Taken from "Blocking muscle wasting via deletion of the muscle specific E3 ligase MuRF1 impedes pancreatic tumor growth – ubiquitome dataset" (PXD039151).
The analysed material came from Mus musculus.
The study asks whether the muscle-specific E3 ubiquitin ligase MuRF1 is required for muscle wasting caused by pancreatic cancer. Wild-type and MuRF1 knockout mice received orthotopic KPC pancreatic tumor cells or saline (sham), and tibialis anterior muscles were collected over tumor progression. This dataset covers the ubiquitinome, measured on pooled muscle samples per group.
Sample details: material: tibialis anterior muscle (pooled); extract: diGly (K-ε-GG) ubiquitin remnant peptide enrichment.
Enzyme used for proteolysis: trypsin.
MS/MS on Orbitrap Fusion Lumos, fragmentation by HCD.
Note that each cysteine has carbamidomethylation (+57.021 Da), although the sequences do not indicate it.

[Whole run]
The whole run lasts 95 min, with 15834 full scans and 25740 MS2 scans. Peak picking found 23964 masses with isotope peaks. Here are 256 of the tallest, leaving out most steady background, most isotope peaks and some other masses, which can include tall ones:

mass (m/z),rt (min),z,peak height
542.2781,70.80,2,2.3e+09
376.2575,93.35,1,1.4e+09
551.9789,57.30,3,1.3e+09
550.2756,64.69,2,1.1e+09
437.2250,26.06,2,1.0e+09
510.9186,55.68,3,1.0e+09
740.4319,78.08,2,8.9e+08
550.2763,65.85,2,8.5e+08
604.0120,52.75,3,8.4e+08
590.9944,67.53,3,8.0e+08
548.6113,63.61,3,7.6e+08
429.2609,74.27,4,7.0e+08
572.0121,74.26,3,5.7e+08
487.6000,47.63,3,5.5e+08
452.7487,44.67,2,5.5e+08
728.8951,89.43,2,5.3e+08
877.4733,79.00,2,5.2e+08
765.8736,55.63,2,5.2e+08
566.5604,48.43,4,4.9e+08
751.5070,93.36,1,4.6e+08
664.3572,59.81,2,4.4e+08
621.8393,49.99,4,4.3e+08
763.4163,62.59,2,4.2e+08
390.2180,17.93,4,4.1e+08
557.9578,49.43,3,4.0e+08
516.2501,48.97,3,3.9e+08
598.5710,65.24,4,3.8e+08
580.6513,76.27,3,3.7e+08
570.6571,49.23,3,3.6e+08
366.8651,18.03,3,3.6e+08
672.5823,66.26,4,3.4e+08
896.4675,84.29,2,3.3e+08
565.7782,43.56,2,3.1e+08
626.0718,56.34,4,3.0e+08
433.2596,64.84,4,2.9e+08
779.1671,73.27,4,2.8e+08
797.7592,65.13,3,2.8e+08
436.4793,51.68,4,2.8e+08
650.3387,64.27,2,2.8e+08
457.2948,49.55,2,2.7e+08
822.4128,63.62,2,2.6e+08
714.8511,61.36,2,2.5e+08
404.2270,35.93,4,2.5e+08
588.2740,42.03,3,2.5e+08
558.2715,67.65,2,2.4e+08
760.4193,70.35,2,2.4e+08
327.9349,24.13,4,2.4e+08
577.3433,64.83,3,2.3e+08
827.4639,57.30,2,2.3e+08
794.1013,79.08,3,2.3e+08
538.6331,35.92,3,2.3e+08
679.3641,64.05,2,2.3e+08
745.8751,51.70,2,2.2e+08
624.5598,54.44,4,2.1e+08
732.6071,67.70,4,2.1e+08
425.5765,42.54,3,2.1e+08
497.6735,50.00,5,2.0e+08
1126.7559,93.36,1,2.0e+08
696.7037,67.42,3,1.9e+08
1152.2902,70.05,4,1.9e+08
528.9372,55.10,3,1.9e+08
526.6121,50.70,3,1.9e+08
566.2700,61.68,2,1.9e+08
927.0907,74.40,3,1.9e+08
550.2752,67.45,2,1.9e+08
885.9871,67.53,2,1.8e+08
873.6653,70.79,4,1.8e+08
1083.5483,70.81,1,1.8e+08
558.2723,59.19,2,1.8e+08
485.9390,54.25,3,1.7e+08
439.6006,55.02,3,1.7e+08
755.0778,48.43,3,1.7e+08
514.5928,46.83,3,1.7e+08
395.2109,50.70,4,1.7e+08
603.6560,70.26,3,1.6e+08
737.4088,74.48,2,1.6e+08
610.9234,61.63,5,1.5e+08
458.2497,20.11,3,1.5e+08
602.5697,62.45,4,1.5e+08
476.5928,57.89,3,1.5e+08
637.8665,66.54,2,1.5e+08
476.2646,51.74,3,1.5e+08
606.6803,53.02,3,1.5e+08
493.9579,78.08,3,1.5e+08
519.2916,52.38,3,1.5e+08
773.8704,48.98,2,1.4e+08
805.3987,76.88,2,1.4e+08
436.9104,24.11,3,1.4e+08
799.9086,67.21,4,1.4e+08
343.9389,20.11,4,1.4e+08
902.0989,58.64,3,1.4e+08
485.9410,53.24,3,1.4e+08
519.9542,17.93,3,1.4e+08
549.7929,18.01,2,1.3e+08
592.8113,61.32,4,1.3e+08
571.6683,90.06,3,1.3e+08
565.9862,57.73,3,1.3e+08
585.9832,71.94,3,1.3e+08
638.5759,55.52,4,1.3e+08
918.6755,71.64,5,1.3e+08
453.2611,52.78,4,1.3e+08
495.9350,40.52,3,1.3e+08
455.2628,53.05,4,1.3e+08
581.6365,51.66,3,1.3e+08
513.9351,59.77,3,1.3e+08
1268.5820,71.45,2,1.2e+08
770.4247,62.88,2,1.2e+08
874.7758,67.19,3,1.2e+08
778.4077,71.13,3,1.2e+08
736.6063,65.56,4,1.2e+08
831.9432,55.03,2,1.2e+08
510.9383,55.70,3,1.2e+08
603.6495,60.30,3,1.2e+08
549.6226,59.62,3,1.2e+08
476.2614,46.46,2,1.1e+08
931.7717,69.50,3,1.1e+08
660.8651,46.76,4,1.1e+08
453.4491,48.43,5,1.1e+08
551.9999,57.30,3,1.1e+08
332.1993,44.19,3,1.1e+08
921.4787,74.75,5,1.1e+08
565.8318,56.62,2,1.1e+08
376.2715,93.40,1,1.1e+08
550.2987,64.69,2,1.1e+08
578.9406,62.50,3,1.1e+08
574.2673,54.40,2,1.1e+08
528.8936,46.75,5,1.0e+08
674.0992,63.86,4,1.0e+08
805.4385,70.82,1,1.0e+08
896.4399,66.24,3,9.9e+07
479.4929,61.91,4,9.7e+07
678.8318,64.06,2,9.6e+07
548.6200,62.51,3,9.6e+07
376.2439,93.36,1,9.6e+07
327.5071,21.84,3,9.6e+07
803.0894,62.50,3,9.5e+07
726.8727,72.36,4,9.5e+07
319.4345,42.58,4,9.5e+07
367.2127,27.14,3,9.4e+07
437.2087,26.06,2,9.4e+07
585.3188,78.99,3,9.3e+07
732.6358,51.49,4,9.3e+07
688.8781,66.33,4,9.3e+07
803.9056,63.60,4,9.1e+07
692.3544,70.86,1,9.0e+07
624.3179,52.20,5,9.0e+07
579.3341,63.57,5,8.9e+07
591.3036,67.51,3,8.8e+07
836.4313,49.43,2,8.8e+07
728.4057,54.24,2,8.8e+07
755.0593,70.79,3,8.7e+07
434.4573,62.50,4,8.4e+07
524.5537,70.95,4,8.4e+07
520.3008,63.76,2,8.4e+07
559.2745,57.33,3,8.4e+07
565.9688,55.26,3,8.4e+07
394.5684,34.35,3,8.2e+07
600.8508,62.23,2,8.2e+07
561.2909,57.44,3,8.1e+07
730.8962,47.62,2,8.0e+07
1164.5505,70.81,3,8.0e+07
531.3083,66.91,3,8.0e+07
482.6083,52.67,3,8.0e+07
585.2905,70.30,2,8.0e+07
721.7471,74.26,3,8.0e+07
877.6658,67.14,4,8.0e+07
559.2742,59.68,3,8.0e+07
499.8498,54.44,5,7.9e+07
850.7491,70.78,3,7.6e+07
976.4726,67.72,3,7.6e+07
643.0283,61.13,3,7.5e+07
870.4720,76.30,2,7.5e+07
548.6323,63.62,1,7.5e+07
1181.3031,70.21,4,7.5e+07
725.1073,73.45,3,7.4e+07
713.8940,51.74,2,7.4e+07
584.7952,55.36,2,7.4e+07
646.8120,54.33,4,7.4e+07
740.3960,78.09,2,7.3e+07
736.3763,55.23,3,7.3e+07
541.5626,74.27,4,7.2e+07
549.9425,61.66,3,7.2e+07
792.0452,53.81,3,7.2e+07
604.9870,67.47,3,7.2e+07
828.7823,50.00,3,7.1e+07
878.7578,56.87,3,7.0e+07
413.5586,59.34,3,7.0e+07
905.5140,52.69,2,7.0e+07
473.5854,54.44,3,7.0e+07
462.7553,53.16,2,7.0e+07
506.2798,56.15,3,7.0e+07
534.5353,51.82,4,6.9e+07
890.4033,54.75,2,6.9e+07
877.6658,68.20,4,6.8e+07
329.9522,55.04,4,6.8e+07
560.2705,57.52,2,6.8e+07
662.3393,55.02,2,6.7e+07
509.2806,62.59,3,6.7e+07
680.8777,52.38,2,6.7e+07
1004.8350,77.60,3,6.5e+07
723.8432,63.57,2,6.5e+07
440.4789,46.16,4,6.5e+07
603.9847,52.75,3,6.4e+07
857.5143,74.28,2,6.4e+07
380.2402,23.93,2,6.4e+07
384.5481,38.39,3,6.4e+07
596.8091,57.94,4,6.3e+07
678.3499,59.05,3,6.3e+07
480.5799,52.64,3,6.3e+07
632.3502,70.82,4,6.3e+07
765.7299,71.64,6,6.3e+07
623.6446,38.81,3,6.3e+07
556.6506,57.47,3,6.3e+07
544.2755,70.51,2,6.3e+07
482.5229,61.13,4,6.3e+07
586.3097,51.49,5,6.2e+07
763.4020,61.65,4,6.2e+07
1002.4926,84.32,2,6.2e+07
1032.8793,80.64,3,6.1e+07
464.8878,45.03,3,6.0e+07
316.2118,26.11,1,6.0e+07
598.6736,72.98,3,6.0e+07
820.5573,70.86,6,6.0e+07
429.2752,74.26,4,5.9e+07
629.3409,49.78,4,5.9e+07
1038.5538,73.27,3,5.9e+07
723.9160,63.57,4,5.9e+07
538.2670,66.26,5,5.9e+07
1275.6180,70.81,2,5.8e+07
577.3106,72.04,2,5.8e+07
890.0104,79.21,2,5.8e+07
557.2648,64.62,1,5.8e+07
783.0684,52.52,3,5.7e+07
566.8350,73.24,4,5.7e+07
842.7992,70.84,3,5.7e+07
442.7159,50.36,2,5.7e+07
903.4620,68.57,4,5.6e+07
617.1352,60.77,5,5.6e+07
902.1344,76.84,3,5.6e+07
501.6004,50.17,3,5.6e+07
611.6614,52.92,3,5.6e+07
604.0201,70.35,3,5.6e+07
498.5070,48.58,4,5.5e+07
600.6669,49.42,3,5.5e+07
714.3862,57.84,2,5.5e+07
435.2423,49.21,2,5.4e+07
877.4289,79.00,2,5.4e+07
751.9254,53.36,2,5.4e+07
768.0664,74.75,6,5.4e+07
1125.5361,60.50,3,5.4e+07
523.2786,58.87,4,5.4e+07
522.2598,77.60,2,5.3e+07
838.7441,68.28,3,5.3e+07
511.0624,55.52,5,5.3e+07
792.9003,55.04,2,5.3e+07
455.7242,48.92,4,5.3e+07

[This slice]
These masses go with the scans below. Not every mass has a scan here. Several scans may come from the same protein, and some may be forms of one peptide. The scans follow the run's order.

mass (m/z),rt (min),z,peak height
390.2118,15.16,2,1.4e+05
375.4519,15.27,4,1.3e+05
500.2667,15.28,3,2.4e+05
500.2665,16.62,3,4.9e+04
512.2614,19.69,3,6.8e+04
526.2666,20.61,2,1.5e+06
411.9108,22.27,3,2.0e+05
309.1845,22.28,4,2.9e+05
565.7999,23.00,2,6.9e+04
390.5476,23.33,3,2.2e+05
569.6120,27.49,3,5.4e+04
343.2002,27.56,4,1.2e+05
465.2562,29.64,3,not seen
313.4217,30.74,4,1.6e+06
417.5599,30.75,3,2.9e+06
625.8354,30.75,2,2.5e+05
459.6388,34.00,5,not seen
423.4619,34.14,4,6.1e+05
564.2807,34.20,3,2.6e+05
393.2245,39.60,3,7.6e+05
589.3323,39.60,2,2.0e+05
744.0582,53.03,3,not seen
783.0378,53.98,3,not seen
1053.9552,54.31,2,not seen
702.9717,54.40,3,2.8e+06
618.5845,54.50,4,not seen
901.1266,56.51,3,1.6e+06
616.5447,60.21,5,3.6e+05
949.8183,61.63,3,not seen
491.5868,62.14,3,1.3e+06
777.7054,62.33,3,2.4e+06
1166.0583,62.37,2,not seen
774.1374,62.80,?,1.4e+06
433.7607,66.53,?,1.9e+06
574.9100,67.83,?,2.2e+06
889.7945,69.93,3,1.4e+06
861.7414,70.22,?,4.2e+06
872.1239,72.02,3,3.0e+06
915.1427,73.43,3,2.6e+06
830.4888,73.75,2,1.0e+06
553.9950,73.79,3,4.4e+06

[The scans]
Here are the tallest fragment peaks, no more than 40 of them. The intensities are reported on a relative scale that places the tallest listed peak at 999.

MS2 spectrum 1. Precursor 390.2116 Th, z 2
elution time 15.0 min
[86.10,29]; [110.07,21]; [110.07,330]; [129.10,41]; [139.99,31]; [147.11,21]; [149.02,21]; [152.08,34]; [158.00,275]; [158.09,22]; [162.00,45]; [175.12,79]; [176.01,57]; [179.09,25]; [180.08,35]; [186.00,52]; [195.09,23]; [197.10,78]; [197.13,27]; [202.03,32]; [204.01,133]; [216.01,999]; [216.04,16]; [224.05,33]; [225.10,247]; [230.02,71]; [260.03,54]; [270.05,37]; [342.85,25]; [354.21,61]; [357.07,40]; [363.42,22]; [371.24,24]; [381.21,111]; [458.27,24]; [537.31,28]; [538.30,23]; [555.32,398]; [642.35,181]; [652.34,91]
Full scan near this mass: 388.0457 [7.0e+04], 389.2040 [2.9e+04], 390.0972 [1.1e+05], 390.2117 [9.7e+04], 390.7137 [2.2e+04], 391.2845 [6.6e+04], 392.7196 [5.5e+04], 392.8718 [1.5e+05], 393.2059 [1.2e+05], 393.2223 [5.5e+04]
Peak assignments: 175.12 [y1], 371.24 [y3], 458.27 [y4], 555.32 [y5], 642.35 [y6], 225.10 [b2], 158.09 [y1-NH3], 354.21 [y3-NH3], 537.31 [y5-H2O], 197.10 [a2], 381.21 [parent-H2O²⁺], 197.13 [int PV], 110.07 [imm(H)]
Leading candidate: HSPSPVR - 99%
From: Titin (Ttn, A2ASS6)

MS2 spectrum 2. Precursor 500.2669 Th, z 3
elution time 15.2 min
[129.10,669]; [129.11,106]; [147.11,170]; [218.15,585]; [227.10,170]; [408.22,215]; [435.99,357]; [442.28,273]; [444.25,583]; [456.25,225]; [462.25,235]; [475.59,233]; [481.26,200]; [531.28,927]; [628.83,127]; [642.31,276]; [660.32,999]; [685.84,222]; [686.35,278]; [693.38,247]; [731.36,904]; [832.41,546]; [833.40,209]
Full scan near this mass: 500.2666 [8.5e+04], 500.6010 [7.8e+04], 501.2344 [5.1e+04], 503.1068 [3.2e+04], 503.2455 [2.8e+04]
Peak assignments: 147.11 [y1], 218.15 [y2], 444.25 [y4], 531.28 [y5], 660.32 [y6], 731.36 [y7], 832.41 [y8], 685.84 [y12²⁺], 129.10 [y1-H2O], 642.31 [y6-H2O], 408.22 [b4-NH3], 227.10 [int PE], 686.35 [y12²⁺ isotope]
Leading candidate: KPAQK(+114.04)TAESPEAK - 85%; else K(+114.04)PAQKTAESPEAK - 15%
Localization is not certain.
From: a variant or close relative of Titin (Ttn, A2ASS6)

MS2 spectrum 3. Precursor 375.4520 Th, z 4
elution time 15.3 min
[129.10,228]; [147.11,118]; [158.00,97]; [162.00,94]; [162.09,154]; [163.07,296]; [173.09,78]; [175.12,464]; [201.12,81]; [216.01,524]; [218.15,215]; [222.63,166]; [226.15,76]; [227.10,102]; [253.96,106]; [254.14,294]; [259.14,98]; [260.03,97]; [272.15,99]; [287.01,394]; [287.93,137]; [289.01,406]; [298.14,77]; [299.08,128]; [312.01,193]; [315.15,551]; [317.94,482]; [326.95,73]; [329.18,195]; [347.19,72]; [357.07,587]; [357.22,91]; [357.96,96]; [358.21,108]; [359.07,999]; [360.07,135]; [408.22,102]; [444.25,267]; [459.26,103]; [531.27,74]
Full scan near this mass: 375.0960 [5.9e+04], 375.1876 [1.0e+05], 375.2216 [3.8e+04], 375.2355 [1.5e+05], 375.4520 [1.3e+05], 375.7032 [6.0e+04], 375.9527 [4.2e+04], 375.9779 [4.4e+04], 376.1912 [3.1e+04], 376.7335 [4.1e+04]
The same neutral mass as scan 2, in a different charge state and at about the same time. Shared peaks include that scan's y1, y2, y4 and y5.
Peak assignments: 147.11 [y1], 218.15 [y2], 347.19 [y3], 444.25 [y4], 222.63 [y4²⁺], 531.27 [y5], 226.15 [b2], 129.10 [y1-H2O], 201.12 [y2-NH3], 329.18 [y3-H2O], 408.22 [b4-NH3]
Leading candidate: KPAQK(+114.04)TAESPEAK - 65%; else K(+114.04)PAQKTAESPEAK - 35%
Localization is not certain.
From: a variant or close relative of Titin (Ttn, A2ASS6)

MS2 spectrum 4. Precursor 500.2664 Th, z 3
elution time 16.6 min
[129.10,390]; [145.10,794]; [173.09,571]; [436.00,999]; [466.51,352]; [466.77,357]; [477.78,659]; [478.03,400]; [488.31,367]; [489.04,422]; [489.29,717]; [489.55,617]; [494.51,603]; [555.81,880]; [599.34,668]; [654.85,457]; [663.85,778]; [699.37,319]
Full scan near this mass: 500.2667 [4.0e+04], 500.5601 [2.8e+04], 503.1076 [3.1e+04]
Peak assignments: 555.81 [y9²⁺], 599.34 [y10²⁺], 663.85 [y11²⁺], 699.37 [y12²⁺], 173.09 [b2], 129.10 [y1-H2O], 654.85 [y11-H2O²⁺], 145.10 [a2]
Leading candidate: TAESPEAK(+114.04)KPAQK - 40%; else TAESPEAKK(+114.04)PAQK - 40%; else TAESPEAKKPAQK(+114.04) - 10%
Localization is not certain.
From: a variant or close relative of Titin (Ttn, A2ASS6)

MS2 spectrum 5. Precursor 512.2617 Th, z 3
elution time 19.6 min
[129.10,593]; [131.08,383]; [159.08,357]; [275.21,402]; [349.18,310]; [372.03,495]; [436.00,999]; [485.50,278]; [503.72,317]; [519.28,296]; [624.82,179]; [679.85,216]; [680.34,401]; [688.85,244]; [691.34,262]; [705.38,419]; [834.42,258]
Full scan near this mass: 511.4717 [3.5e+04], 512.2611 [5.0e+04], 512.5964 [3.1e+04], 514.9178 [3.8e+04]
Peak assignments: 275.21 [y2], 519.28 [y4], 705.38 [y6], 834.42 [y7], 624.82 [y10²⁺], 688.85 [y11²⁺], 159.08 [b2], 129.10 [y1-H2O], 679.85 [y11-H2O²⁺], 680.34 [y11-NH3²⁺], 131.08 [a2]
Leading candidate: SAQK(+114.04)TAESVEDKK - 99%
From: a variant or close relative of Titin (Ttn, A2ASS6)

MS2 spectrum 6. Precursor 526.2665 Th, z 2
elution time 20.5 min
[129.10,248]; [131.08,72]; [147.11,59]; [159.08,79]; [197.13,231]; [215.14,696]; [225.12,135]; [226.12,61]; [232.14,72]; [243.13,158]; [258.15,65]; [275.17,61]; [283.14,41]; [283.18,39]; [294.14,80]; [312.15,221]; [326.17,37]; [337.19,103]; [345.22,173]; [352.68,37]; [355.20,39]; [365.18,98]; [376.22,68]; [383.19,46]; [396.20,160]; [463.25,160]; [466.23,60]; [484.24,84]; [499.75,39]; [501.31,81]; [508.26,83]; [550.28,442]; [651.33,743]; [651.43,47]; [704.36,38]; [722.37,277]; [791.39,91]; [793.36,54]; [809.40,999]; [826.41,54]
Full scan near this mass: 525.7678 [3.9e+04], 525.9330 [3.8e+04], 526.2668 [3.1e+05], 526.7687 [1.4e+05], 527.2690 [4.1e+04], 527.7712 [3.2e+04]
Peak assignments: 147.11 [y1], 275.17 [y2], 376.22 [y3], 463.25 [y4], 550.28 [y5], 651.33 [y6], 326.17 [y6²⁺], 722.37 [y7], 809.40 [y8], 243.13 [b2], 129.10 [y1-H2O], 258.15 [y2-NH3], 704.36 [y7-H2O], 352.68 [y7-H2O²⁺], 791.39 [y8-H2O], 396.20 [y8-H2O²⁺], 225.12 [b2-H2O], 312.15 [b3-H2O], 383.19 [b4-H2O], 484.24 [b5-H2O], 215.14 [a2], 131.08 [int SA-CO], 159.08 [int SA]
Leading candidate: ELSATSSTQK - 99%
From: Titin (Ttn, A2ASS6)

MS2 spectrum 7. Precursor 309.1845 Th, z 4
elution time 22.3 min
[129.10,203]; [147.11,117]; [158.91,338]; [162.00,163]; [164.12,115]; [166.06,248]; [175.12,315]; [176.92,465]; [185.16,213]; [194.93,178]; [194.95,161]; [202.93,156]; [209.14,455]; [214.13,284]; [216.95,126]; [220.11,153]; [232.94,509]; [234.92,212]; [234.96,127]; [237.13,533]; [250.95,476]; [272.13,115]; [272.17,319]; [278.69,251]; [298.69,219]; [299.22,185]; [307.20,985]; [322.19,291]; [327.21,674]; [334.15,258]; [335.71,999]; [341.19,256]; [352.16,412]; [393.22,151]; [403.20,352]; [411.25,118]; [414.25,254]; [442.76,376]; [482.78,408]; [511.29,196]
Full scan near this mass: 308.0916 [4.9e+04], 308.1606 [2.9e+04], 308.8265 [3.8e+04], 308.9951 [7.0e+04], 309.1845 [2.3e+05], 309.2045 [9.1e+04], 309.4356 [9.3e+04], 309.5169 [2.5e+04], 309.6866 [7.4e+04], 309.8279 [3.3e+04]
Peak assignments: 175.12 [y1], 272.17 [y2], 335.71 [y4²⁺], 393.22 [y5²⁺], 442.76 [y6²⁺], 511.29 [y7²⁺], 341.19 [y7³⁺], 411.25 [y3-NH3], 185.16 [a2], 352.16 [int HVD]
Leading candidate: LVHVDK(+114.04)RPR - 99%
From: Titin (Ttn, A2ASS6)

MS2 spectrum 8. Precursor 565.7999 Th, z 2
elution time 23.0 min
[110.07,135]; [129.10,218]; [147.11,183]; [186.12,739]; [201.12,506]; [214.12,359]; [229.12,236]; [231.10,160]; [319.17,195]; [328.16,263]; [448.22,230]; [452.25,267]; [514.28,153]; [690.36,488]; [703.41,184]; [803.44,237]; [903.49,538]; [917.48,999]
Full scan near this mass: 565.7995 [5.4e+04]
Peak assignments: 319.17 [y3], 448.22 [y4], 690.36 [y5], 803.44 [y6], 917.48 [y7], 214.12 [b2], 328.16 [b3], 186.12 [a2]
Leading candidate: NVNIK(+114.04)EGSR - 99%
From: Titin (Ttn, A2ASS6)

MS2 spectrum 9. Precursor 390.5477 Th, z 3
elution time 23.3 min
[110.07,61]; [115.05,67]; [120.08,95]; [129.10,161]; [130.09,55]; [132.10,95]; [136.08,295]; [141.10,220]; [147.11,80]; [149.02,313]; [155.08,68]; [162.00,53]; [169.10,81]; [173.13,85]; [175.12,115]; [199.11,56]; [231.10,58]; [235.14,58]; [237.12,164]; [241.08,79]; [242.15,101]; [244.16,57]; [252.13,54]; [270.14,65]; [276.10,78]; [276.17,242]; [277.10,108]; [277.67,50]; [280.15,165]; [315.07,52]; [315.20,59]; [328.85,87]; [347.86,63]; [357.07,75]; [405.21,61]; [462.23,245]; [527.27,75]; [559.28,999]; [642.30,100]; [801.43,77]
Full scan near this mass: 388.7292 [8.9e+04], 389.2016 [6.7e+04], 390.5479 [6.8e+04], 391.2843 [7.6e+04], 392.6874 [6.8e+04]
Peak assignments: 175.12 [y1], 276.17 [y2], 405.21 [y3], 462.23 [y4], 559.28 [y5], 280.15 [y5²⁺], 801.43 [y6], 169.10 [b2], 270.14 [b3], 252.13 [b3-H2O], 141.10 [a2], 242.15 [a3], 155.08 [int PG], 199.11 [int PT], 231.10 [int ET]
Leading candidate: APTVK(+114.04)PGETR - 99%
From: Titin (Ttn, A2ASS6)

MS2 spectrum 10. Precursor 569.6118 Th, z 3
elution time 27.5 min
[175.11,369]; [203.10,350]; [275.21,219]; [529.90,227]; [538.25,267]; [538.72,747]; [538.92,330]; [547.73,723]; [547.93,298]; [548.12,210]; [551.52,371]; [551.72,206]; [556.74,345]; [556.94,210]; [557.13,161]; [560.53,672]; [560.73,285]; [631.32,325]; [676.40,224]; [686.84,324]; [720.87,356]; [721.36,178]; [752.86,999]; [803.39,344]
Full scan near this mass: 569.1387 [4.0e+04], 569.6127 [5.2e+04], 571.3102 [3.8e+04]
Peak assignments: 275.21 [y2], 676.40 [y6], 631.32 [y11²⁺], 752.86 [y13²⁺], 803.39 [y14²⁺], 203.10 [b2], 686.84 [y12-NH3²⁺], 720.87 [y13-CH4SO²⁺], 175.11 [a2]
Leading candidate: TTDQMGM(+15.99)HISSQVKK - 50%; else TTDQM(+15.99)GMHISSQVKK - 40%
Localization is not certain.
From: Titin (Ttn, A2ASS6)

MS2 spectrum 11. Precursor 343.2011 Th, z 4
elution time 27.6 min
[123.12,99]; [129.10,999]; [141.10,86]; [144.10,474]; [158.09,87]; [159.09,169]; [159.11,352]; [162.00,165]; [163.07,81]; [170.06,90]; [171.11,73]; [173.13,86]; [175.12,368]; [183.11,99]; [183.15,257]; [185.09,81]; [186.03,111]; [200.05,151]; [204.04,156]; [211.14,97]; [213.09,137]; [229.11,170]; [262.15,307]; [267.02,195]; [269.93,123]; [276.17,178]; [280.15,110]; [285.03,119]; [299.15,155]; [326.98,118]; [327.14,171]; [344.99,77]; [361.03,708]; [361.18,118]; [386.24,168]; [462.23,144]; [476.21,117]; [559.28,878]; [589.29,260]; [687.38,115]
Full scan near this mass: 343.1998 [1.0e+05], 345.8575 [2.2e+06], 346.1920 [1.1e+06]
Compared with scan 9, this peptide measures about 200.15 Da heavier. Shared peaks include scan 9's y1, y2, y4, y5 and y5²⁺.
Peak assignments: 175.12 [y1], 276.17 [y2], 462.23 [y4], 559.28 [y5], 280.15 [y5²⁺], 687.38 [y6], 386.24 [b4], 158.09 [y1-NH3], 159.11 [a2]
Leading candidate: SVKAPTVKPGETR - 99%
From: Titin (Ttn, A2ASS6)

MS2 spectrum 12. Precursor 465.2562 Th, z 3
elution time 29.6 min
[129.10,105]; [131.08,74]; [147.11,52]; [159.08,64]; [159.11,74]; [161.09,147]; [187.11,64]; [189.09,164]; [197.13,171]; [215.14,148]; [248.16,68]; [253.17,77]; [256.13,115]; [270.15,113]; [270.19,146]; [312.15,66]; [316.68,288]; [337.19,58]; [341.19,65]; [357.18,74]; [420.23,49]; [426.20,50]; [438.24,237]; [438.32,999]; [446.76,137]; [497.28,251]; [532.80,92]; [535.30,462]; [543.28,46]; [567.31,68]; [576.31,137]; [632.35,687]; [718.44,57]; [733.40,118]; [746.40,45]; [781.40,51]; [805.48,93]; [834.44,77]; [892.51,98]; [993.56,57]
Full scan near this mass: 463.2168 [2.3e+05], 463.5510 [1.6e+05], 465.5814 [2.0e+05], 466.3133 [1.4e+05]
Against scan 6, this peptide measures about 342.23 Da heavier. Recurring here: that scan's y1. Moved by the same mass, divided by the ion's charge: that scan's y3 to 718.44 (y6 here), y4 to 805.48 (y7 here), y5 to 892.51 (y8 here), y6 to 993.56 (y9 here), y6²⁺ to 497.28 (y9²⁺ here).
Peak assignments: 147.11 [y1], 248.16 [y2], 718.44 [y6], 805.48 [y7], 892.51 [y8], 446.76 [y8²⁺], 993.56 [y9], 497.28 [y9²⁺], 532.80 [y10²⁺], 576.31 [y11²⁺], 129.10 [y1-H2O], 438.24 [y8-NH3²⁺], 567.31 [y11-H2O²⁺], 312.15 [b3-H2O], 215.14 [a2]
Leading candidate: ELSATSSTQKITK - 99%
From: Titin (Ttn, A2ASS6)
Apparently also in the isolation window: TSVSSVTTPPPHGK [z=3] - 189.09 [b2], 341.19 [y3], 535.30 [y5], 632.35 [y6], 733.40 [y7], 834.44 [y8]

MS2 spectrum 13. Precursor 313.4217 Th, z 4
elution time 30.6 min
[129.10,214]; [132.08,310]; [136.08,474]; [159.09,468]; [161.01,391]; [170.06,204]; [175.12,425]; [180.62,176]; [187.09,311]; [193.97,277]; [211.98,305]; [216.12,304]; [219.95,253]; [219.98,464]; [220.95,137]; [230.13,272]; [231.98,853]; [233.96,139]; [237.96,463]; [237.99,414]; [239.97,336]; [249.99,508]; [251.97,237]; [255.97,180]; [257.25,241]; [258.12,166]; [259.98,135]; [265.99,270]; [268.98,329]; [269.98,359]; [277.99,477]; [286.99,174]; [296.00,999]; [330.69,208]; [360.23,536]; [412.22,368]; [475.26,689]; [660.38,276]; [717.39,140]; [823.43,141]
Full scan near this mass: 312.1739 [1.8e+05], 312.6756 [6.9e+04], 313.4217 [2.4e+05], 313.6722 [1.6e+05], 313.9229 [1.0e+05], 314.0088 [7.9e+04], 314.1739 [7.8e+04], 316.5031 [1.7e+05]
Peak assignments: 175.12 [y1], 360.23 [y3], 180.62 [y3²⁺], 475.26 [y4], 159.09 [y4³⁺], 717.39 [y5], 136.08 [imm(Y)]
Leading candidate: IAWYK(+114.04)DGKR - 99%
From: Titin (Ttn, A2ASS6)

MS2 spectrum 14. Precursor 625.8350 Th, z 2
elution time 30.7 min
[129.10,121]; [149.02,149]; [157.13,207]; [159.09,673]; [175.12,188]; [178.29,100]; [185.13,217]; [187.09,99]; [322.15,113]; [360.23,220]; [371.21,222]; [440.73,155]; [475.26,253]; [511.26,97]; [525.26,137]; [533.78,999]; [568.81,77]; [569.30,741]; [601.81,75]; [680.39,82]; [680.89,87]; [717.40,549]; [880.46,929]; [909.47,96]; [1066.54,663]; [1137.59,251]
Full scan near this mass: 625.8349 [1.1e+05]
The same neutral mass as scan 13, at another charge and at about the same time. Recurring here: that scan's y1, y3, y4 and y5.
Peak assignments: 175.12 [y1], 360.23 [y3], 475.26 [y4], 717.40 [y5], 880.46 [y6], 440.73 [y6²⁺], 1066.54 [y7], 533.78 [y7²⁺], 1137.59 [y8], 569.30 [y8²⁺], 185.13 [b2], 371.21 [b3], 525.26 [y7-NH3²⁺], 157.13 [a2], 159.09 [imm(W)]
Leading candidate: IAWYK(+114.04)DGKR - 99%
From: Titin (Ttn, A2ASS6)

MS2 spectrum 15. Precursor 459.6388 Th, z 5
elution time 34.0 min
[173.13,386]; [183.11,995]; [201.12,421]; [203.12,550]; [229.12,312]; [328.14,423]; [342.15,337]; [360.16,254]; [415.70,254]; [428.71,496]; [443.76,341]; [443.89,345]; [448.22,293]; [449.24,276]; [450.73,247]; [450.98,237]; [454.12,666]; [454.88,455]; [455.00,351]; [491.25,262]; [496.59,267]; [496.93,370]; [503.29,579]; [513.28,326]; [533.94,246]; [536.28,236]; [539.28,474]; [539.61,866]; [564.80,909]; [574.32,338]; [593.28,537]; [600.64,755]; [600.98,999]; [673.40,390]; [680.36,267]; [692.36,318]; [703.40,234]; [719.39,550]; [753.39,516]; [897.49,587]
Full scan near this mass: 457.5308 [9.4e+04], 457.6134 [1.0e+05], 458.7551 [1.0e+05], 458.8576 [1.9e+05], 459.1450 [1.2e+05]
Peak assignments: 673.40 [y5], 897.49 [y7], 449.24 [y7²⁺], 574.32 [y9²⁺], 753.39 [y12²⁺], 229.12 [b2], 360.16 [b3], 680.36 [y11-NH3²⁺], 342.15 [b3-H2O], 201.12 [a2]
Leading candidate: EVMVTTQEQTHISHEQIRK - 90%
From: Titin (Ttn, A2ASS6)

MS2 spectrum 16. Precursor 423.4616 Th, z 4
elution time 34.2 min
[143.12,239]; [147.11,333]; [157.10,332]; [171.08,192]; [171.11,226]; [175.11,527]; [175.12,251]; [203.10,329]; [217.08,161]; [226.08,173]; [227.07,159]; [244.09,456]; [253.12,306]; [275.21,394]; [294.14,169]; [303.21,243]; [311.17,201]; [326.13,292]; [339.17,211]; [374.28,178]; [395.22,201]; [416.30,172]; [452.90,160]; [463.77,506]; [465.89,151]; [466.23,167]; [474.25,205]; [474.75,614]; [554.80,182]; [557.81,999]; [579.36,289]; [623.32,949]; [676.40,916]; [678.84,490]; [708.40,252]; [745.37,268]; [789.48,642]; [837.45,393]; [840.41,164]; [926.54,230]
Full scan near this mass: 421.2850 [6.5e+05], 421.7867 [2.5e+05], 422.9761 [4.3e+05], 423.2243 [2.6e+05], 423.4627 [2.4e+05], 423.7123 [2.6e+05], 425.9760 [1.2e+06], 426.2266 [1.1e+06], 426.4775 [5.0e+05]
Peak assignments: 147.11 [y1], 275.21 [y2], 374.28 [y3], 676.40 [y6], 789.48 [y7], 926.54 [y8], 463.77 [y8²⁺], 557.81 [y10²⁺], 623.32 [y11²⁺], 203.10 [b2], 678.84 [y12-NH3²⁺], 175.11 [a2], 217.08 [int TD], 244.09 [int DQ], 326.13 [int GMH]
Leading candidate: TTDQMGMHISSQVKK - 99%
From: Titin (Ttn, A2ASS6)

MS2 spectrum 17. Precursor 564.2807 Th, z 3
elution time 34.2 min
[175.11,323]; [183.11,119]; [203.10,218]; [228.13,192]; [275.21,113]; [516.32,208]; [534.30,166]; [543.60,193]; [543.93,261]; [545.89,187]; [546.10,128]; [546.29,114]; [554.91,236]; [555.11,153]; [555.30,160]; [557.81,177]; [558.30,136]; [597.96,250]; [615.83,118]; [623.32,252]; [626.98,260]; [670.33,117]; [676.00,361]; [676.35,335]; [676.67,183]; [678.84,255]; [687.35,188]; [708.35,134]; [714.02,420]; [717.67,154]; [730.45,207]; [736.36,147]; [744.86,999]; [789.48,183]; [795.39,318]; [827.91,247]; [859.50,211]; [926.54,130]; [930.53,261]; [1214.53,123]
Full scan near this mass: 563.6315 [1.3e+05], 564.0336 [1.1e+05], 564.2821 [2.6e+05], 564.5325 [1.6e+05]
The same neutral mass as scan 16, in a different charge state and at about the same time. Recurring here: that scan's b2, y2, y7, y8, y10²⁺ and y11²⁺.
Peak assignments: 275.21 [y2], 789.48 [y7], 926.54 [y8], 557.81 [y10²⁺], 623.32 [y11²⁺], 687.35 [y12²⁺], 744.86 [y13²⁺], 795.39 [y14²⁺], 203.10 [b2], 678.84 [y12-NH3²⁺], 175.11 [a2]
Leading candidate: TTDQMGMHISSQVKK - 99%
From: Titin (Ttn, A2ASS6)
Apparently also in the isolation window: LNFSHGTHEYHAETIKNVR [z=4] - 228.13 [b2], 516.32 [y4], 730.45 [y6], 859.50 [y7], 930.53 [y8]

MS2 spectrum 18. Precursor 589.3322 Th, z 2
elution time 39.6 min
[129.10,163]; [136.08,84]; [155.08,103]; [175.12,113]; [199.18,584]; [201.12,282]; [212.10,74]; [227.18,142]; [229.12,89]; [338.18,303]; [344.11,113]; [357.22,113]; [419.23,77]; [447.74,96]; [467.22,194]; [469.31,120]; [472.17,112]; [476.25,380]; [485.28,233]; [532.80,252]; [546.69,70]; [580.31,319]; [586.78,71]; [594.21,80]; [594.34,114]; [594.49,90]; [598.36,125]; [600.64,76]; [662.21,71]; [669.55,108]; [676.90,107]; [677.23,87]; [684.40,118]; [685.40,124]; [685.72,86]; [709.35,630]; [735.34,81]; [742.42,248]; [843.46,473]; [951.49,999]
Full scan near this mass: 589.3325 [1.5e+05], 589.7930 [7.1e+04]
Peak assignments: 175.12 [y1], 338.18 [y2], 467.22 [y3], 580.31 [y4], 709.35 [y5], 951.49 [y6], 476.25 [y6²⁺], 532.80 [y7²⁺], 227.18 [b2], 469.31 [b3], 598.36 [b4], 199.18 [a2], 136.08 [imm(Y)]
Leading candidate: LIK(+114.04)EIEYR - 99%
From: Titin (Ttn, A2ASS6)

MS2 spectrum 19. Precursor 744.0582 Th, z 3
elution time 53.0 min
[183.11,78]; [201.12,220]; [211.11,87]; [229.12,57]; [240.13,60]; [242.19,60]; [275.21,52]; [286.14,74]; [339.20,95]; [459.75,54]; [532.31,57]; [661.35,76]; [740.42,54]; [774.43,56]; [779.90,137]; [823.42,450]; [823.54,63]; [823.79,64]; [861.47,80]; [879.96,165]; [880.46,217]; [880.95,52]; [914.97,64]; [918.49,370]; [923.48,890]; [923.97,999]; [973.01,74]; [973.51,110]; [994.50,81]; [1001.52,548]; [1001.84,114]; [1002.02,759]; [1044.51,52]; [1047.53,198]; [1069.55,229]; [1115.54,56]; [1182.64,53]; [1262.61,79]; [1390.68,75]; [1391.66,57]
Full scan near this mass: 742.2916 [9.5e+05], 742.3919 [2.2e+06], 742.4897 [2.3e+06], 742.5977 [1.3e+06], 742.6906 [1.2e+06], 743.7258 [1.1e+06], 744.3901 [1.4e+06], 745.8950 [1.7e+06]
Peak assignments: 779.90 [y13²⁺], 823.42 [y14²⁺], 879.96 [y15²⁺], 923.48 [y16²⁺], 973.01 [y17²⁺], 1001.52 [y18²⁺], 229.12 [b2], 286.14 [b3], 914.97 [y16-NH3²⁺], 211.11 [b2-H2O], 201.12 [a2], 880.46 [y15²⁺ isotope], 973.51 [y17²⁺ isotope], 1002.02 [y18²⁺ isotope]
Leading candidate: EVGVSISGSTVREEHFEVLR - 90%
From: Titin (Ttn, A2ASS6)
Apparently also in the isolation window: IKLEQQVDDLEGSLEQEKK [z=3] - 242.19 [b2], 275.21 [y2], 532.31 [y4], 661.35 [y5], 740.42 [b6], 774.43 [y6], 861.47 [y7], 918.49 [y8], 1047.53 [y9], 1069.55 [b9], 1182.64 [b10]

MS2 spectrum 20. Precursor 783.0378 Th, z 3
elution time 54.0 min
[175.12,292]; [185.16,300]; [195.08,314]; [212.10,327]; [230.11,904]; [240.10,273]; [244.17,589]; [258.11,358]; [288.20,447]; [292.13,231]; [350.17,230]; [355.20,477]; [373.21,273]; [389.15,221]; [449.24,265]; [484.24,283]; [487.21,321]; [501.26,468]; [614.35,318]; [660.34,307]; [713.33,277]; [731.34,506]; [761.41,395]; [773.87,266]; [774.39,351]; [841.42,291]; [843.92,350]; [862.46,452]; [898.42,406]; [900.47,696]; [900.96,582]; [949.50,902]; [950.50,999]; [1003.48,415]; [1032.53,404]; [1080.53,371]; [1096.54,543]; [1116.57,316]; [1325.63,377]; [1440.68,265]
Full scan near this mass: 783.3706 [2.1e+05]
Peak assignments: 244.17 [y2], 373.21 [y3], 501.26 [y4], 614.35 [y5], 761.41 [y6], 862.46 [y7], 949.50 [y8], 1096.54 [y9], 1325.63 [y11], 230.11 [b2], 487.21 [b4], 731.34 [b6], 355.20 [y3-H2O], 484.24 [y4-NH3], 1032.53 [y9-CH4SO], 212.10 [b2-H2O], 713.33 [b6-H2O], 240.10 [int QE-H2O], 258.11 [int QE], 292.13 [int YQ], 389.15 [int QEM], 449.24 [int STFI], 950.50 [y8 isotope]
Leading candidate: TQQEMLYQTQM(+15.99)STFIQEPK - 99%
From: Titin (Ttn, A2ASS6)

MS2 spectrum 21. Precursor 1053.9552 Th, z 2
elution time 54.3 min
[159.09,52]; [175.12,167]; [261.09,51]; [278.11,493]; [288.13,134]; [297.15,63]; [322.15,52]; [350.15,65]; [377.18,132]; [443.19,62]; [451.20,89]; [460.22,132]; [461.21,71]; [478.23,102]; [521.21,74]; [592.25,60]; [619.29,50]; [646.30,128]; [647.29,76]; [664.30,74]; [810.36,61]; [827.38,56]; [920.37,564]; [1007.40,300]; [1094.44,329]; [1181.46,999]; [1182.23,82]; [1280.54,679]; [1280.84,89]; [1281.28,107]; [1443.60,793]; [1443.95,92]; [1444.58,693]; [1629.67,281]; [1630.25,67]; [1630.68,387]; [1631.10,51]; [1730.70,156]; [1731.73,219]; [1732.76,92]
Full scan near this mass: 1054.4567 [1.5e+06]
Peak assignments: 175.12 [y1], 521.21 [y4], 592.25 [y5], 920.37 [y8], 1007.40 [y9], 1094.44 [y10], 1181.46 [y11], 1280.54 [y12], 1443.60 [y13], 1629.67 [y14], 1730.70 [y15], 278.11 [b2], 377.18 [b3], 478.23 [b4], 664.30 [b5], 827.38 [b6], 261.09 [b2-NH3], 460.22 [b4-H2O], 461.21 [b4-NH3], 646.30 [b5-H2O], 647.29 [b5-NH3], 810.36 [b6-NH3], 288.13 [int TW], 322.15 [int WY-CO], 350.15 [int WY], 451.20 [int TWY], 159.09 [imm(W)], 1630.68 [y14 isotope]
Leading candidate: YNVTWYVSSSPCAACADR - 99%
From: C->U-editing enzyme APOBEC-2 (Apobec2, Q9WV35)

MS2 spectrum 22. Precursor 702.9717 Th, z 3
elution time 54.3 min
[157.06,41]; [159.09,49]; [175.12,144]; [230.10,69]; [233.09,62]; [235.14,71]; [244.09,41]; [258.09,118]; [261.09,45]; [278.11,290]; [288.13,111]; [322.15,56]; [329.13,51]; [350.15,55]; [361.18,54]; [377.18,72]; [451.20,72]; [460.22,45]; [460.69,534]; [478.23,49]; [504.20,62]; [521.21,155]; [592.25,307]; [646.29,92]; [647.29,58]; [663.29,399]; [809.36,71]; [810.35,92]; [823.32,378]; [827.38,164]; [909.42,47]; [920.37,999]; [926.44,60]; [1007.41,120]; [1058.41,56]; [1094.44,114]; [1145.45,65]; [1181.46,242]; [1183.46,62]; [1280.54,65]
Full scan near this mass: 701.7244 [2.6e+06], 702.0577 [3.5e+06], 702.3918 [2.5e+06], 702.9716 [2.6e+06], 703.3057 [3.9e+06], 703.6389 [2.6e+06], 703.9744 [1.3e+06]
Same neutral mass as scan 21, at another charge and at about the same time. Recurring here: scan 21's y1, y4, y5, y8, y9, y10, y11 and y12.
Peak assignments: 175.12 [y1], 361.18 [y3], 521.21 [y4], 592.25 [y5], 663.29 [y6], 823.32 [y7], 920.37 [y8], 460.69 [y8²⁺], 1007.41 [y9], 504.20 [y9²⁺], 1094.44 [y10], 1181.46 [y11], 1280.54 [y12], 278.11 [b2], 377.18 [b3], 478.23 [b4], 827.38 [b6], 926.44 [b7], 261.09 [b2-NH3], 460.22 [b4-H2O], 646.29 [b5-H2O], 647.29 [b5-NH3], 809.36 [b6-H2O], 810.35 [b6-NH3], 909.42 [b7-NH3], 230.10 [int PC-CO], 258.09 [int PC], 288.13 [int TW], 322.15 [int WY-CO], 329.13 [int PCA], 350.15 [int WY], 451.20 [int TWY], 159.09 [imm(W)]
Leading candidate: YNVTWYVSSSPCAACADR - 99%
From: C->U-editing enzyme APOBEC-2 (Apobec2, Q9WV35)

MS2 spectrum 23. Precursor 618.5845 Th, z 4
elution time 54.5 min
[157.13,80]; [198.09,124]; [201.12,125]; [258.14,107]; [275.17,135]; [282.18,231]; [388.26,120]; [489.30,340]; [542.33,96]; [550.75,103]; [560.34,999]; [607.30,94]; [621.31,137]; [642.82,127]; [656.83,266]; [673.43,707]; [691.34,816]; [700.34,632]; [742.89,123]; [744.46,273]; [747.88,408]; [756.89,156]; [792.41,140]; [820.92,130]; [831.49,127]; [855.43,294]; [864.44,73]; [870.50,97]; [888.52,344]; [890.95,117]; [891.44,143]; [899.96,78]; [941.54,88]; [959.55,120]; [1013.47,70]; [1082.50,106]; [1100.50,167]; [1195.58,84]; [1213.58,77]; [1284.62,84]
Peak assignments: 275.17 [y2], 388.26 [y3], 489.30 [y4], 560.34 [y5], 673.43 [y6], 744.46 [y7], 831.49 [y8], 888.52 [y9], 959.55 [y10], 201.12 [b2], 621.31 [b11²⁺], 656.83 [b12²⁺], 700.34 [b13²⁺], 756.89 [b14²⁺], 792.41 [b15²⁺], 820.92 [b16²⁺], 864.44 [b17²⁺], 899.96 [b18²⁺], 258.14 [y2-NH3], 542.33 [y5-H2O], 870.50 [y9-H2O], 941.54 [y10-H2O], 282.18 [b3-H2O], 691.34 [b13-H2O²⁺], 747.88 [b14-H2O²⁺], 855.43 [b17-H2O²⁺], 890.95 [b18-H2O²⁺], 891.44 [b18-NH3²⁺]
Leading candidate: ISVPKTEHGYEASIAGSAIATLQK - 99%
From: Titin (Ttn, A2ASS6)

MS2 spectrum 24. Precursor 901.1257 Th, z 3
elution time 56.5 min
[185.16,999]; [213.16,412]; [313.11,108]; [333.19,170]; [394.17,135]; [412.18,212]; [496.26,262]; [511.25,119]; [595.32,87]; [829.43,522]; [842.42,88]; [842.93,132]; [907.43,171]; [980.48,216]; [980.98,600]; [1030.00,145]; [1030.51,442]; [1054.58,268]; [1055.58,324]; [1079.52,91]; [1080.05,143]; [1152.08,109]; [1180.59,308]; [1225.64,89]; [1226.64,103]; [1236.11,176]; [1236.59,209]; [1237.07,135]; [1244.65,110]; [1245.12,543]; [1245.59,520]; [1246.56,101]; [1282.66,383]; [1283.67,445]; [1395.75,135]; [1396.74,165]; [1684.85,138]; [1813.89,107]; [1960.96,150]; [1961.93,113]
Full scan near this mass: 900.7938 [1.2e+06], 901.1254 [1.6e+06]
Peak assignments: 333.19 [y2], 496.26 [y3], 595.32 [y4], 829.43 [y6], 1054.58 [y8], 1226.64 [y10], 1283.67 [y11], 1396.74 [y12], 1684.85 [y14], 842.93 [y14²⁺], 1813.89 [y15], 907.43 [y15²⁺], 1960.96 [y16], 980.98 [y16²⁺], 1030.51 [y17²⁺], 1080.05 [y18²⁺], 1152.08 [y20²⁺], 1180.59 [y21²⁺], 1245.12 [y22²⁺], 213.16 [b2], 1236.11 [y22-H2O²⁺], 1236.59 [y22-NH3²⁺], 185.16 [a2], 1055.58 [y8 isotope]
Leading candidate: LVEGGSVVFECQIGGN(+0.98)PKPHVYWK - 45%; else LVEGGSVVFECQ(+0.98)IGGNPKPHVYWK - 40%
Localization is not certain.
From: Titin (Ttn, A2ASS6)

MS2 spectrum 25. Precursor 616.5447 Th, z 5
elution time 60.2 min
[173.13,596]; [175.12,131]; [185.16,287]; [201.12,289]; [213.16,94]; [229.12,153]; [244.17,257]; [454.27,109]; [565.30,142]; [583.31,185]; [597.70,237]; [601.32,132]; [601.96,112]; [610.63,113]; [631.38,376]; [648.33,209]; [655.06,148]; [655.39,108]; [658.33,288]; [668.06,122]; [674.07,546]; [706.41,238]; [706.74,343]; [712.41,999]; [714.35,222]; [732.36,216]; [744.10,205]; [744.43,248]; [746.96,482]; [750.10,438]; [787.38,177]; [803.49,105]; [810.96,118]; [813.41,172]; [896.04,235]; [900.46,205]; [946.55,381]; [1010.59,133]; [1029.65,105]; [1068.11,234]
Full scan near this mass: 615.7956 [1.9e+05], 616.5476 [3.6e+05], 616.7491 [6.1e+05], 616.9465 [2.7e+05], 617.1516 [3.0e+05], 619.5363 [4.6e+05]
Peak assignments: 244.17 [y2], 1029.65 [y9], 746.96 [y13²⁺], 803.49 [y14²⁺], 896.04 [y16²⁺], 597.70 [y16³⁺], 946.55 [y17²⁺], 631.38 [y17³⁺], 655.06 [y18³⁺], 1010.59 [y19²⁺], 674.07 [y19³⁺], 1068.11 [y20²⁺], 712.41 [y20³⁺], 750.10 [y21³⁺], 201.12 [b2], 601.32 [b6], 732.36 [b7], 454.27 [b5-H2O], 583.31 [b6-H2O], 714.35 [b7-H2O], 813.41 [b8-H2O], 173.13 [a2], 185.16 [int VI-CO], 213.16 [int VI], 229.12 [int VE]
Leading candidate: SIATVEMVIDGATGQLPHKTPPRIPPKPK - 90%
From: Titin (Ttn, A2ASS6)

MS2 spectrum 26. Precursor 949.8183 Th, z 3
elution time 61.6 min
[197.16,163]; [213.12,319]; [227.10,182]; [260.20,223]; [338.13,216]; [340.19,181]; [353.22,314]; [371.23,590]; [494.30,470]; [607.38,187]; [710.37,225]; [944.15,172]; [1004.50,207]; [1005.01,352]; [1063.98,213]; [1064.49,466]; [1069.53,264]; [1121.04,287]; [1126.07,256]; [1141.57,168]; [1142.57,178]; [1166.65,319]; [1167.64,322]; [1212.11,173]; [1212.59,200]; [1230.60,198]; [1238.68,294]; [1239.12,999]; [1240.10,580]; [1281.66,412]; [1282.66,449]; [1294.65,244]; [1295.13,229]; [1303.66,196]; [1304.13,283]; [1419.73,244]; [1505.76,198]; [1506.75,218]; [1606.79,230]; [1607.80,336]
Peak assignments: 260.20 [y2], 494.30 [y4], 607.38 [y5], 1166.65 [y11], 1281.66 [y12], 1505.76 [y14], 1606.79 [y15], 1004.50 [y20²⁺], 371.23 [b3], 1141.57 [b11], 1063.98 [b21²⁺], 1294.65 [y25-NH3²⁺], 353.22 [b3-H2O], 340.19 [int IEP], 1005.01 [y20²⁺ isotope], 1064.49 [b21²⁺ isotope], 1142.57 [b11 isotope], 1167.64 [y11 isotope], 1282.66 [y12 isotope], 1607.80 [y15 isotope]
Leading candidate: KIEPELEGSSAVTSHDSSTNGLISFIK with an M+1 precursor - 90%
From: Glucose-6-phosphate isomerase (Gpi, P06745)

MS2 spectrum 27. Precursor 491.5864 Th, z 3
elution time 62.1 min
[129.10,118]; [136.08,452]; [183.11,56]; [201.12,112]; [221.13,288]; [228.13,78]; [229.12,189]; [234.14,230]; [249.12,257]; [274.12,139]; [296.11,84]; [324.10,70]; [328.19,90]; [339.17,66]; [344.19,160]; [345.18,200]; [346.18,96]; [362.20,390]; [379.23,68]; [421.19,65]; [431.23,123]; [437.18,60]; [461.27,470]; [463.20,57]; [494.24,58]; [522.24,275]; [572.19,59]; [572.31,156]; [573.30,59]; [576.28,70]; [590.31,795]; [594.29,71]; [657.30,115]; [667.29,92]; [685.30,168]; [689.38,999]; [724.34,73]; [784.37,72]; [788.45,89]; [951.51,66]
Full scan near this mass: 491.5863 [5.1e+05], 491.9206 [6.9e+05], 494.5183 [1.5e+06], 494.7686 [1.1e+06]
Peak assignments: 234.14 [y2], 461.27 [y4], 590.31 [y5], 689.38 [y6], 788.45 [y7], 951.51 [y8], 249.12 [b2], 362.20 [b3], 522.24 [b4], 685.30 [b5], 784.37 [b6], 129.10 [y1-H2O], 345.18 [y3-NH3], 572.31 [y5-H2O], 344.19 [b3-H2O], 667.29 [b5-H2O], 221.13 [a2], 494.24 [a4], 657.30 [a5], 201.12 [int VE-CO], 228.13 [int VQ], 229.12 [int VE], 274.12 [int LC], 296.11 [int CY-CO], 324.10 [int CY], 328.19 [int VVE], 421.19 [int FLC], 437.18 [int LCY], 136.08 [imm(Y)]
Leading candidate: TFLCYVVEVQSK - 99%
From: C->U-editing enzyme APOBEC-2 (Apobec2, Q9WV35)

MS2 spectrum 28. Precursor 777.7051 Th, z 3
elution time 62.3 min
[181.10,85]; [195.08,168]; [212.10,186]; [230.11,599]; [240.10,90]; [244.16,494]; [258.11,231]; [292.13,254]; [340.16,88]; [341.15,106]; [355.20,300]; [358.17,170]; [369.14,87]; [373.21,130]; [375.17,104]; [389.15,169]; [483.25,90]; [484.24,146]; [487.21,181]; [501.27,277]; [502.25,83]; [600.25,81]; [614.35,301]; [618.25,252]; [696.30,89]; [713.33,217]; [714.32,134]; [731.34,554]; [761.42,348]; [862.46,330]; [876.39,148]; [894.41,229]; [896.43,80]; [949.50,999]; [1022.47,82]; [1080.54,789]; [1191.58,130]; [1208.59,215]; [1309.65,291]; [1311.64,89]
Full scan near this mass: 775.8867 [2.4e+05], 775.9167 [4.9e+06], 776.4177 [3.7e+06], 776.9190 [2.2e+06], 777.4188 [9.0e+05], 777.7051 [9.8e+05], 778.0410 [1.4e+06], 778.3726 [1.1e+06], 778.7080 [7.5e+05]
Compared with scan 20, this peptide measures about 16.00 Da lighter. Shared peaks include scan 20's b6, y2, y3, y4, y5, y6, y7 and y8. Shifted by that mass: that scan's y9 to 1080.54, y11 to 1309.65.
Peak assignments: 244.16 [y2], 373.21 [y3], 501.27 [y4], 614.35 [y5], 761.42 [y6], 862.46 [y7], 949.50 [y8], 1080.54 [y9], 1208.59 [y10], 1309.65 [y11], 230.11 [b2], 358.17 [b3], 487.21 [b4], 618.25 [b5], 731.34 [b6], 894.41 [b7], 1022.47 [b8], 355.20 [y3-H2O], 483.25 [y4-H2O], 484.24 [y4-NH3], 1191.58 [y10-NH3], 212.10 [b2-H2O], 340.16 [b3-H2O], 341.15 [b3-NH3], 600.25 [b5-H2O], 713.33 [b6-H2O], 876.39 [b7-H2O], 240.10 [int QE-H2O], 258.11 [int QE], 292.13 [int YQ], 389.15 [int QEM]
Leading candidate: TQQEMLYQTQMSTFIQEPK - 99%
From: Titin (Ttn, A2ASS6)

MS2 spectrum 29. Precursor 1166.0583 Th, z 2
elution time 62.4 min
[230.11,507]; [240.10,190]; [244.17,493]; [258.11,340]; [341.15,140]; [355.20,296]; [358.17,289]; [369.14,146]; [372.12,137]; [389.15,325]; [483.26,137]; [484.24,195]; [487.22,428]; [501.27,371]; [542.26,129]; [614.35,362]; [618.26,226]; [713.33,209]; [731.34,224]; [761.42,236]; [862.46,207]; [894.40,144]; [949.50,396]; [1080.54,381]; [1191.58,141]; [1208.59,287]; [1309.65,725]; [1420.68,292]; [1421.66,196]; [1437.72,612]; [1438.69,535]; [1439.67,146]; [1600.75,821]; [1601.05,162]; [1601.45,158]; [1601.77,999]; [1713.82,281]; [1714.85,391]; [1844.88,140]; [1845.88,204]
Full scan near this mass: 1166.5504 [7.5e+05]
Same neutral mass as scan 28, in a different charge state and at about the same time. Recurring here: scan 28's y4, y5, y6, y7, y8, y9, y10 and y11.
Peak assignments: 244.17 [y2], 501.27 [y4], 614.35 [y5], 761.42 [y6], 862.46 [y7], 949.50 [y8], 1080.54 [y9], 1208.59 [y10], 1309.65 [y11], 1437.72 [y12], 1600.75 [y13], 1713.82 [y14], 1844.88 [y15], 230.11 [b2], 358.17 [b3], 487.22 [b4], 618.26 [b5], 731.34 [b6], 894.40 [b7], 355.20 [y3-H2O], 483.26 [y4-H2O], 484.24 [y4-NH3], 1191.58 [y10-NH3], 1420.68 [y12-NH3], 341.15 [b3-NH3], 713.33 [b6-H2O], 240.10 [int QE-H2O], 258.11 [int QE], 389.15 [int QEM], 1601.77 [y13 isotope], 1845.88 [y15 isotope]
Leading candidate: TQQEMLYQTQMSTFIQEPK - 99%
From: Titin (Ttn, A2ASS6)

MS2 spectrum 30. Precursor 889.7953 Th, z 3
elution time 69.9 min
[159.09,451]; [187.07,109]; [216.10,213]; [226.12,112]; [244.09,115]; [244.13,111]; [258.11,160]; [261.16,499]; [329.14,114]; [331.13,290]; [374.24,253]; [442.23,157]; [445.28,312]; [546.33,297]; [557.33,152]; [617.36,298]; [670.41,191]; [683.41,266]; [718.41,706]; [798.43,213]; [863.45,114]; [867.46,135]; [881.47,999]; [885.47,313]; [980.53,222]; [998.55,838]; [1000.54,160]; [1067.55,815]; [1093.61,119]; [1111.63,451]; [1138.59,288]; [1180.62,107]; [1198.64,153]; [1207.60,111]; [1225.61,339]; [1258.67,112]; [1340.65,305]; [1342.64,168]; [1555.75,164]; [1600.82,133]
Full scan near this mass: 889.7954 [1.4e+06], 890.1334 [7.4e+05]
Peak assignments: 261.16 [y2], 374.24 [y3], 445.28 [y4], 546.33 [y5], 617.36 [y6], 718.41 [y7], 881.47 [y8], 1067.55 [y9], 1138.59 [y10], 1225.61 [y11], 1340.65 [y12], 1555.75 [y14], 187.07 [b2], 258.11 [b3], 329.14 [b4], 442.23 [b5], 683.41 [b7], 798.43 [b8], 885.47 [b9], 998.55 [b10], 1111.63 [b11], 244.13 [y2-NH3], 863.45 [y8-H2O], 1207.60 [y11-H2O], 867.46 [b9-H2O], 980.53 [b10-H2O], 1093.61 [b11-H2O], 216.10 [int SQ], 244.09 [int QD], 331.13 [int SQD], 159.09 [imm(W)]
Leading candidate: GEAALKIDSIISQDSAWYTATAINK with an M+1 precursor - 99%
From: Titin (Ttn, A2ASS6)

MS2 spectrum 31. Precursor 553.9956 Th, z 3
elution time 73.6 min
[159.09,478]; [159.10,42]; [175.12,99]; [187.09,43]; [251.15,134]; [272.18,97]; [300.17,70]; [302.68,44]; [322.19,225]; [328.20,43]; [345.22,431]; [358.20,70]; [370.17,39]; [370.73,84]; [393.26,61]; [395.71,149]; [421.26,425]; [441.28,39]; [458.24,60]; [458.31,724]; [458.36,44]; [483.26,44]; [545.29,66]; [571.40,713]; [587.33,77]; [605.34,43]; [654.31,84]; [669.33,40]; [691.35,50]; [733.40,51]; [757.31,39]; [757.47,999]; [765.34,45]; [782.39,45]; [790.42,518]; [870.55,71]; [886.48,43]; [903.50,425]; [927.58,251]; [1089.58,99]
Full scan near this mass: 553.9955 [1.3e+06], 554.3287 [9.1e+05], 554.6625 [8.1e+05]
Peak assignments: 175.12 [y1], 345.22 [y3], 458.31 [y4], 571.40 [y5], 757.47 [y6], 870.55 [y7], 927.58 [y8], 251.15 [b2], 322.19 [b3], 421.26 [b4], 605.34 [b6], 733.40 [b7], 790.42 [b8], 395.71 [b8²⁺], 903.50 [b9], 1089.58 [b10], 545.29 [b10²⁺], 328.20 [y3-NH3], 441.28 [y4-NH3], 370.73 [y6-NH3²⁺], 587.33 [b6-H2O], 358.20 [b7-H2O²⁺], 886.48 [b9-NH3], 393.26 [a4], 272.18 [int LW-CO], 300.17 [int LW], 370.17 [int PSQG], 483.26 [int PSQGL], 669.33 [int PSQGLW], 159.09 [imm(W)]
Leading candidate: LHAVPSQGLWLLGLR - 99%
From: Tripartite motif-containing protein 72 (Trim72, Q1XH17)

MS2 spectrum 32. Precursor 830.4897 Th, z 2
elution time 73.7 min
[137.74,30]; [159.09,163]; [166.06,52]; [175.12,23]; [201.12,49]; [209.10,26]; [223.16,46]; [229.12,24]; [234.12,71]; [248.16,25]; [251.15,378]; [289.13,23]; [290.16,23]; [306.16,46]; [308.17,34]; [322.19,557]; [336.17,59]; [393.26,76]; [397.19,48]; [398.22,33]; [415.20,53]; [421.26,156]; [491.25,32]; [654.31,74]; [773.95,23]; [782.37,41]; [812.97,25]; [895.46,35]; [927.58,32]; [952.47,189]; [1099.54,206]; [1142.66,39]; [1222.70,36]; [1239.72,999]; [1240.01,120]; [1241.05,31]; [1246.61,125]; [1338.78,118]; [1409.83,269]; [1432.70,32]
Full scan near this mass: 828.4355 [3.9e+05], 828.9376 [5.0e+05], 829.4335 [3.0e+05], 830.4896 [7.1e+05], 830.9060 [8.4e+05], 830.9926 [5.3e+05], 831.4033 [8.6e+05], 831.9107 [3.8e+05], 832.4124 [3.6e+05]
The same neutral mass as scan 31, at another charge and at about the same time. Recurring here: that scan's b2, b3, b4, y1 and y8.
Peak assignments: 175.12 [y1], 927.58 [y8], 1142.66 [y10], 1239.72 [y11], 1409.83 [y13], 773.95 [y14²⁺], 251.15 [b2], 322.19 [b3], 421.26 [b4], 1222.70 [y11-NH3], 223.16 [a2], 393.26 [a4], 209.10 [int HA], 308.17 [int HAV], 159.09 [imm(W)]
Leading candidate: LHAVPSQGLWLLGLR - 99%
From: Tripartite motif-containing protein 72 (Trim72, Q1XH17)
Apparently also in the isolation window: EVWFFGLQYQDTK [z=2] - 229.12 [b2], 248.16 [y2], 415.20 [b3], 491.25 [y4], 654.31 [y5], 782.37 [y6], 895.46 [y7], 952.47 [y8], 1099.54 [y9], 1246.61 [y10], 1432.70 [y11]

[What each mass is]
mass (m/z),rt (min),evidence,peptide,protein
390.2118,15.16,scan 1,HSPSPVR,Ttn
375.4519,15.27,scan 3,KPAQK(+114.04)TAESPEAK (site uncertain),a variant or close relative of Ttn
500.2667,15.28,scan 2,KPAQK(+114.04)TAESPEAK (site uncertain),a variant or close relative of Ttn
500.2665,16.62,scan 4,TAESPEAK(+114.04)KPAQK (site uncertain),a variant or close relative of Ttn
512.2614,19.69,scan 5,SAQK(+114.04)TAESVEDKK,a variant or close relative of Ttn
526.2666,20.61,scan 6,ELSATSSTQK,Ttn
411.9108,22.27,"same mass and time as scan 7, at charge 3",LVHVDK(+114.04)RPR,Ttn
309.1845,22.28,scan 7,LVHVDK(+114.04)RPR,Ttn
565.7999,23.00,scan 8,NVNIK(+114.04)EGSR,Ttn
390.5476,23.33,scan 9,APTVK(+114.04)PGETR,Ttn
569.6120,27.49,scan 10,TTDQMGM(+15.99)HISSQVKK (site uncertain),Ttn
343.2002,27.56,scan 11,SVKAPTVKPGETR,Ttn
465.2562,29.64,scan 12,ELSATSSTQKITK,Ttn
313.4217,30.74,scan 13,IAWYK(+114.04)DGKR,Ttn
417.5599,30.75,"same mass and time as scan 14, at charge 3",IAWYK(+114.04)DGKR,Ttn
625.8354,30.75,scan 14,IAWYK(+114.04)DGKR,Ttn
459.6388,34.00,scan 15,EVMVTTQEQTHISHEQIRK,Ttn
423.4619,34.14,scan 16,TTDQMGMHISSQVKK,Ttn
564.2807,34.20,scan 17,TTDQMGMHISSQVKK,Ttn
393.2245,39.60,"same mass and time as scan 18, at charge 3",LIK(+114.04)EIEYR,Ttn
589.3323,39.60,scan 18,LIK(+114.04)EIEYR,Ttn
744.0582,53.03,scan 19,EVGVSISGSTVREEHFEVLR,Ttn
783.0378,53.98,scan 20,TQQEMLYQTQM(+15.99)STFIQEPK,Ttn
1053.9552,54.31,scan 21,YNVTWYVSSSPCAACADR,Apobec2
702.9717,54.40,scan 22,YNVTWYVSSSPCAACADR,Apobec2
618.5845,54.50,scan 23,ISVPKTEHGYEASIAGSAIATLQK,Ttn
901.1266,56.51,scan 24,LVEGGSVVFECQIGGN(+0.98)PKPHVYWK (site uncertain),Ttn
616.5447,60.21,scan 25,SIATVEMVIDGATGQLPHKTPPRIPPKPK,Ttn
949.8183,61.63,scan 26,KIEPELEGSSAVTSHDSSTNGLISFIK with an M+1 precursor,Gpi
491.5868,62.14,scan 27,TFLCYVVEVQSK,Apobec2
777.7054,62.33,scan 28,TQQEMLYQTQMSTFIQEPK,Ttn
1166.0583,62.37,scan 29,TQQEMLYQTQMSTFIQEPK,Ttn
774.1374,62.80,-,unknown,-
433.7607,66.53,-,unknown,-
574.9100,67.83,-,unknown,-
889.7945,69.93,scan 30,GEAALKIDSIISQDSAWYTATAINK with an M+1 precursor,Ttn
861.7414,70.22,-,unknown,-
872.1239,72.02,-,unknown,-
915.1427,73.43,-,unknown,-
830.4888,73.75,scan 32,LHAVPSQGLWLLGLR,Trim72
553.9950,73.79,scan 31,LHAVPSQGLWLLGLR,Trim72

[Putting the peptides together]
- Scans 1, 2, 3, 4, 5, 6, 7, 8, 9, 10, 11, 12, 13, 14, 15, 16, 17, 18, 19, 20, 23, 24, 25, 28, 29 and 30: 20 peptides of Titin (Ttn, A2ASS6) or of its close relatives.
- Scans 21, 22 and 27: 2 peptides of C->U-editing enzyme APOBEC-2 (Apobec2, Q9WV35). These scans cover residues 68-79 and 117-134 of its 224 residues.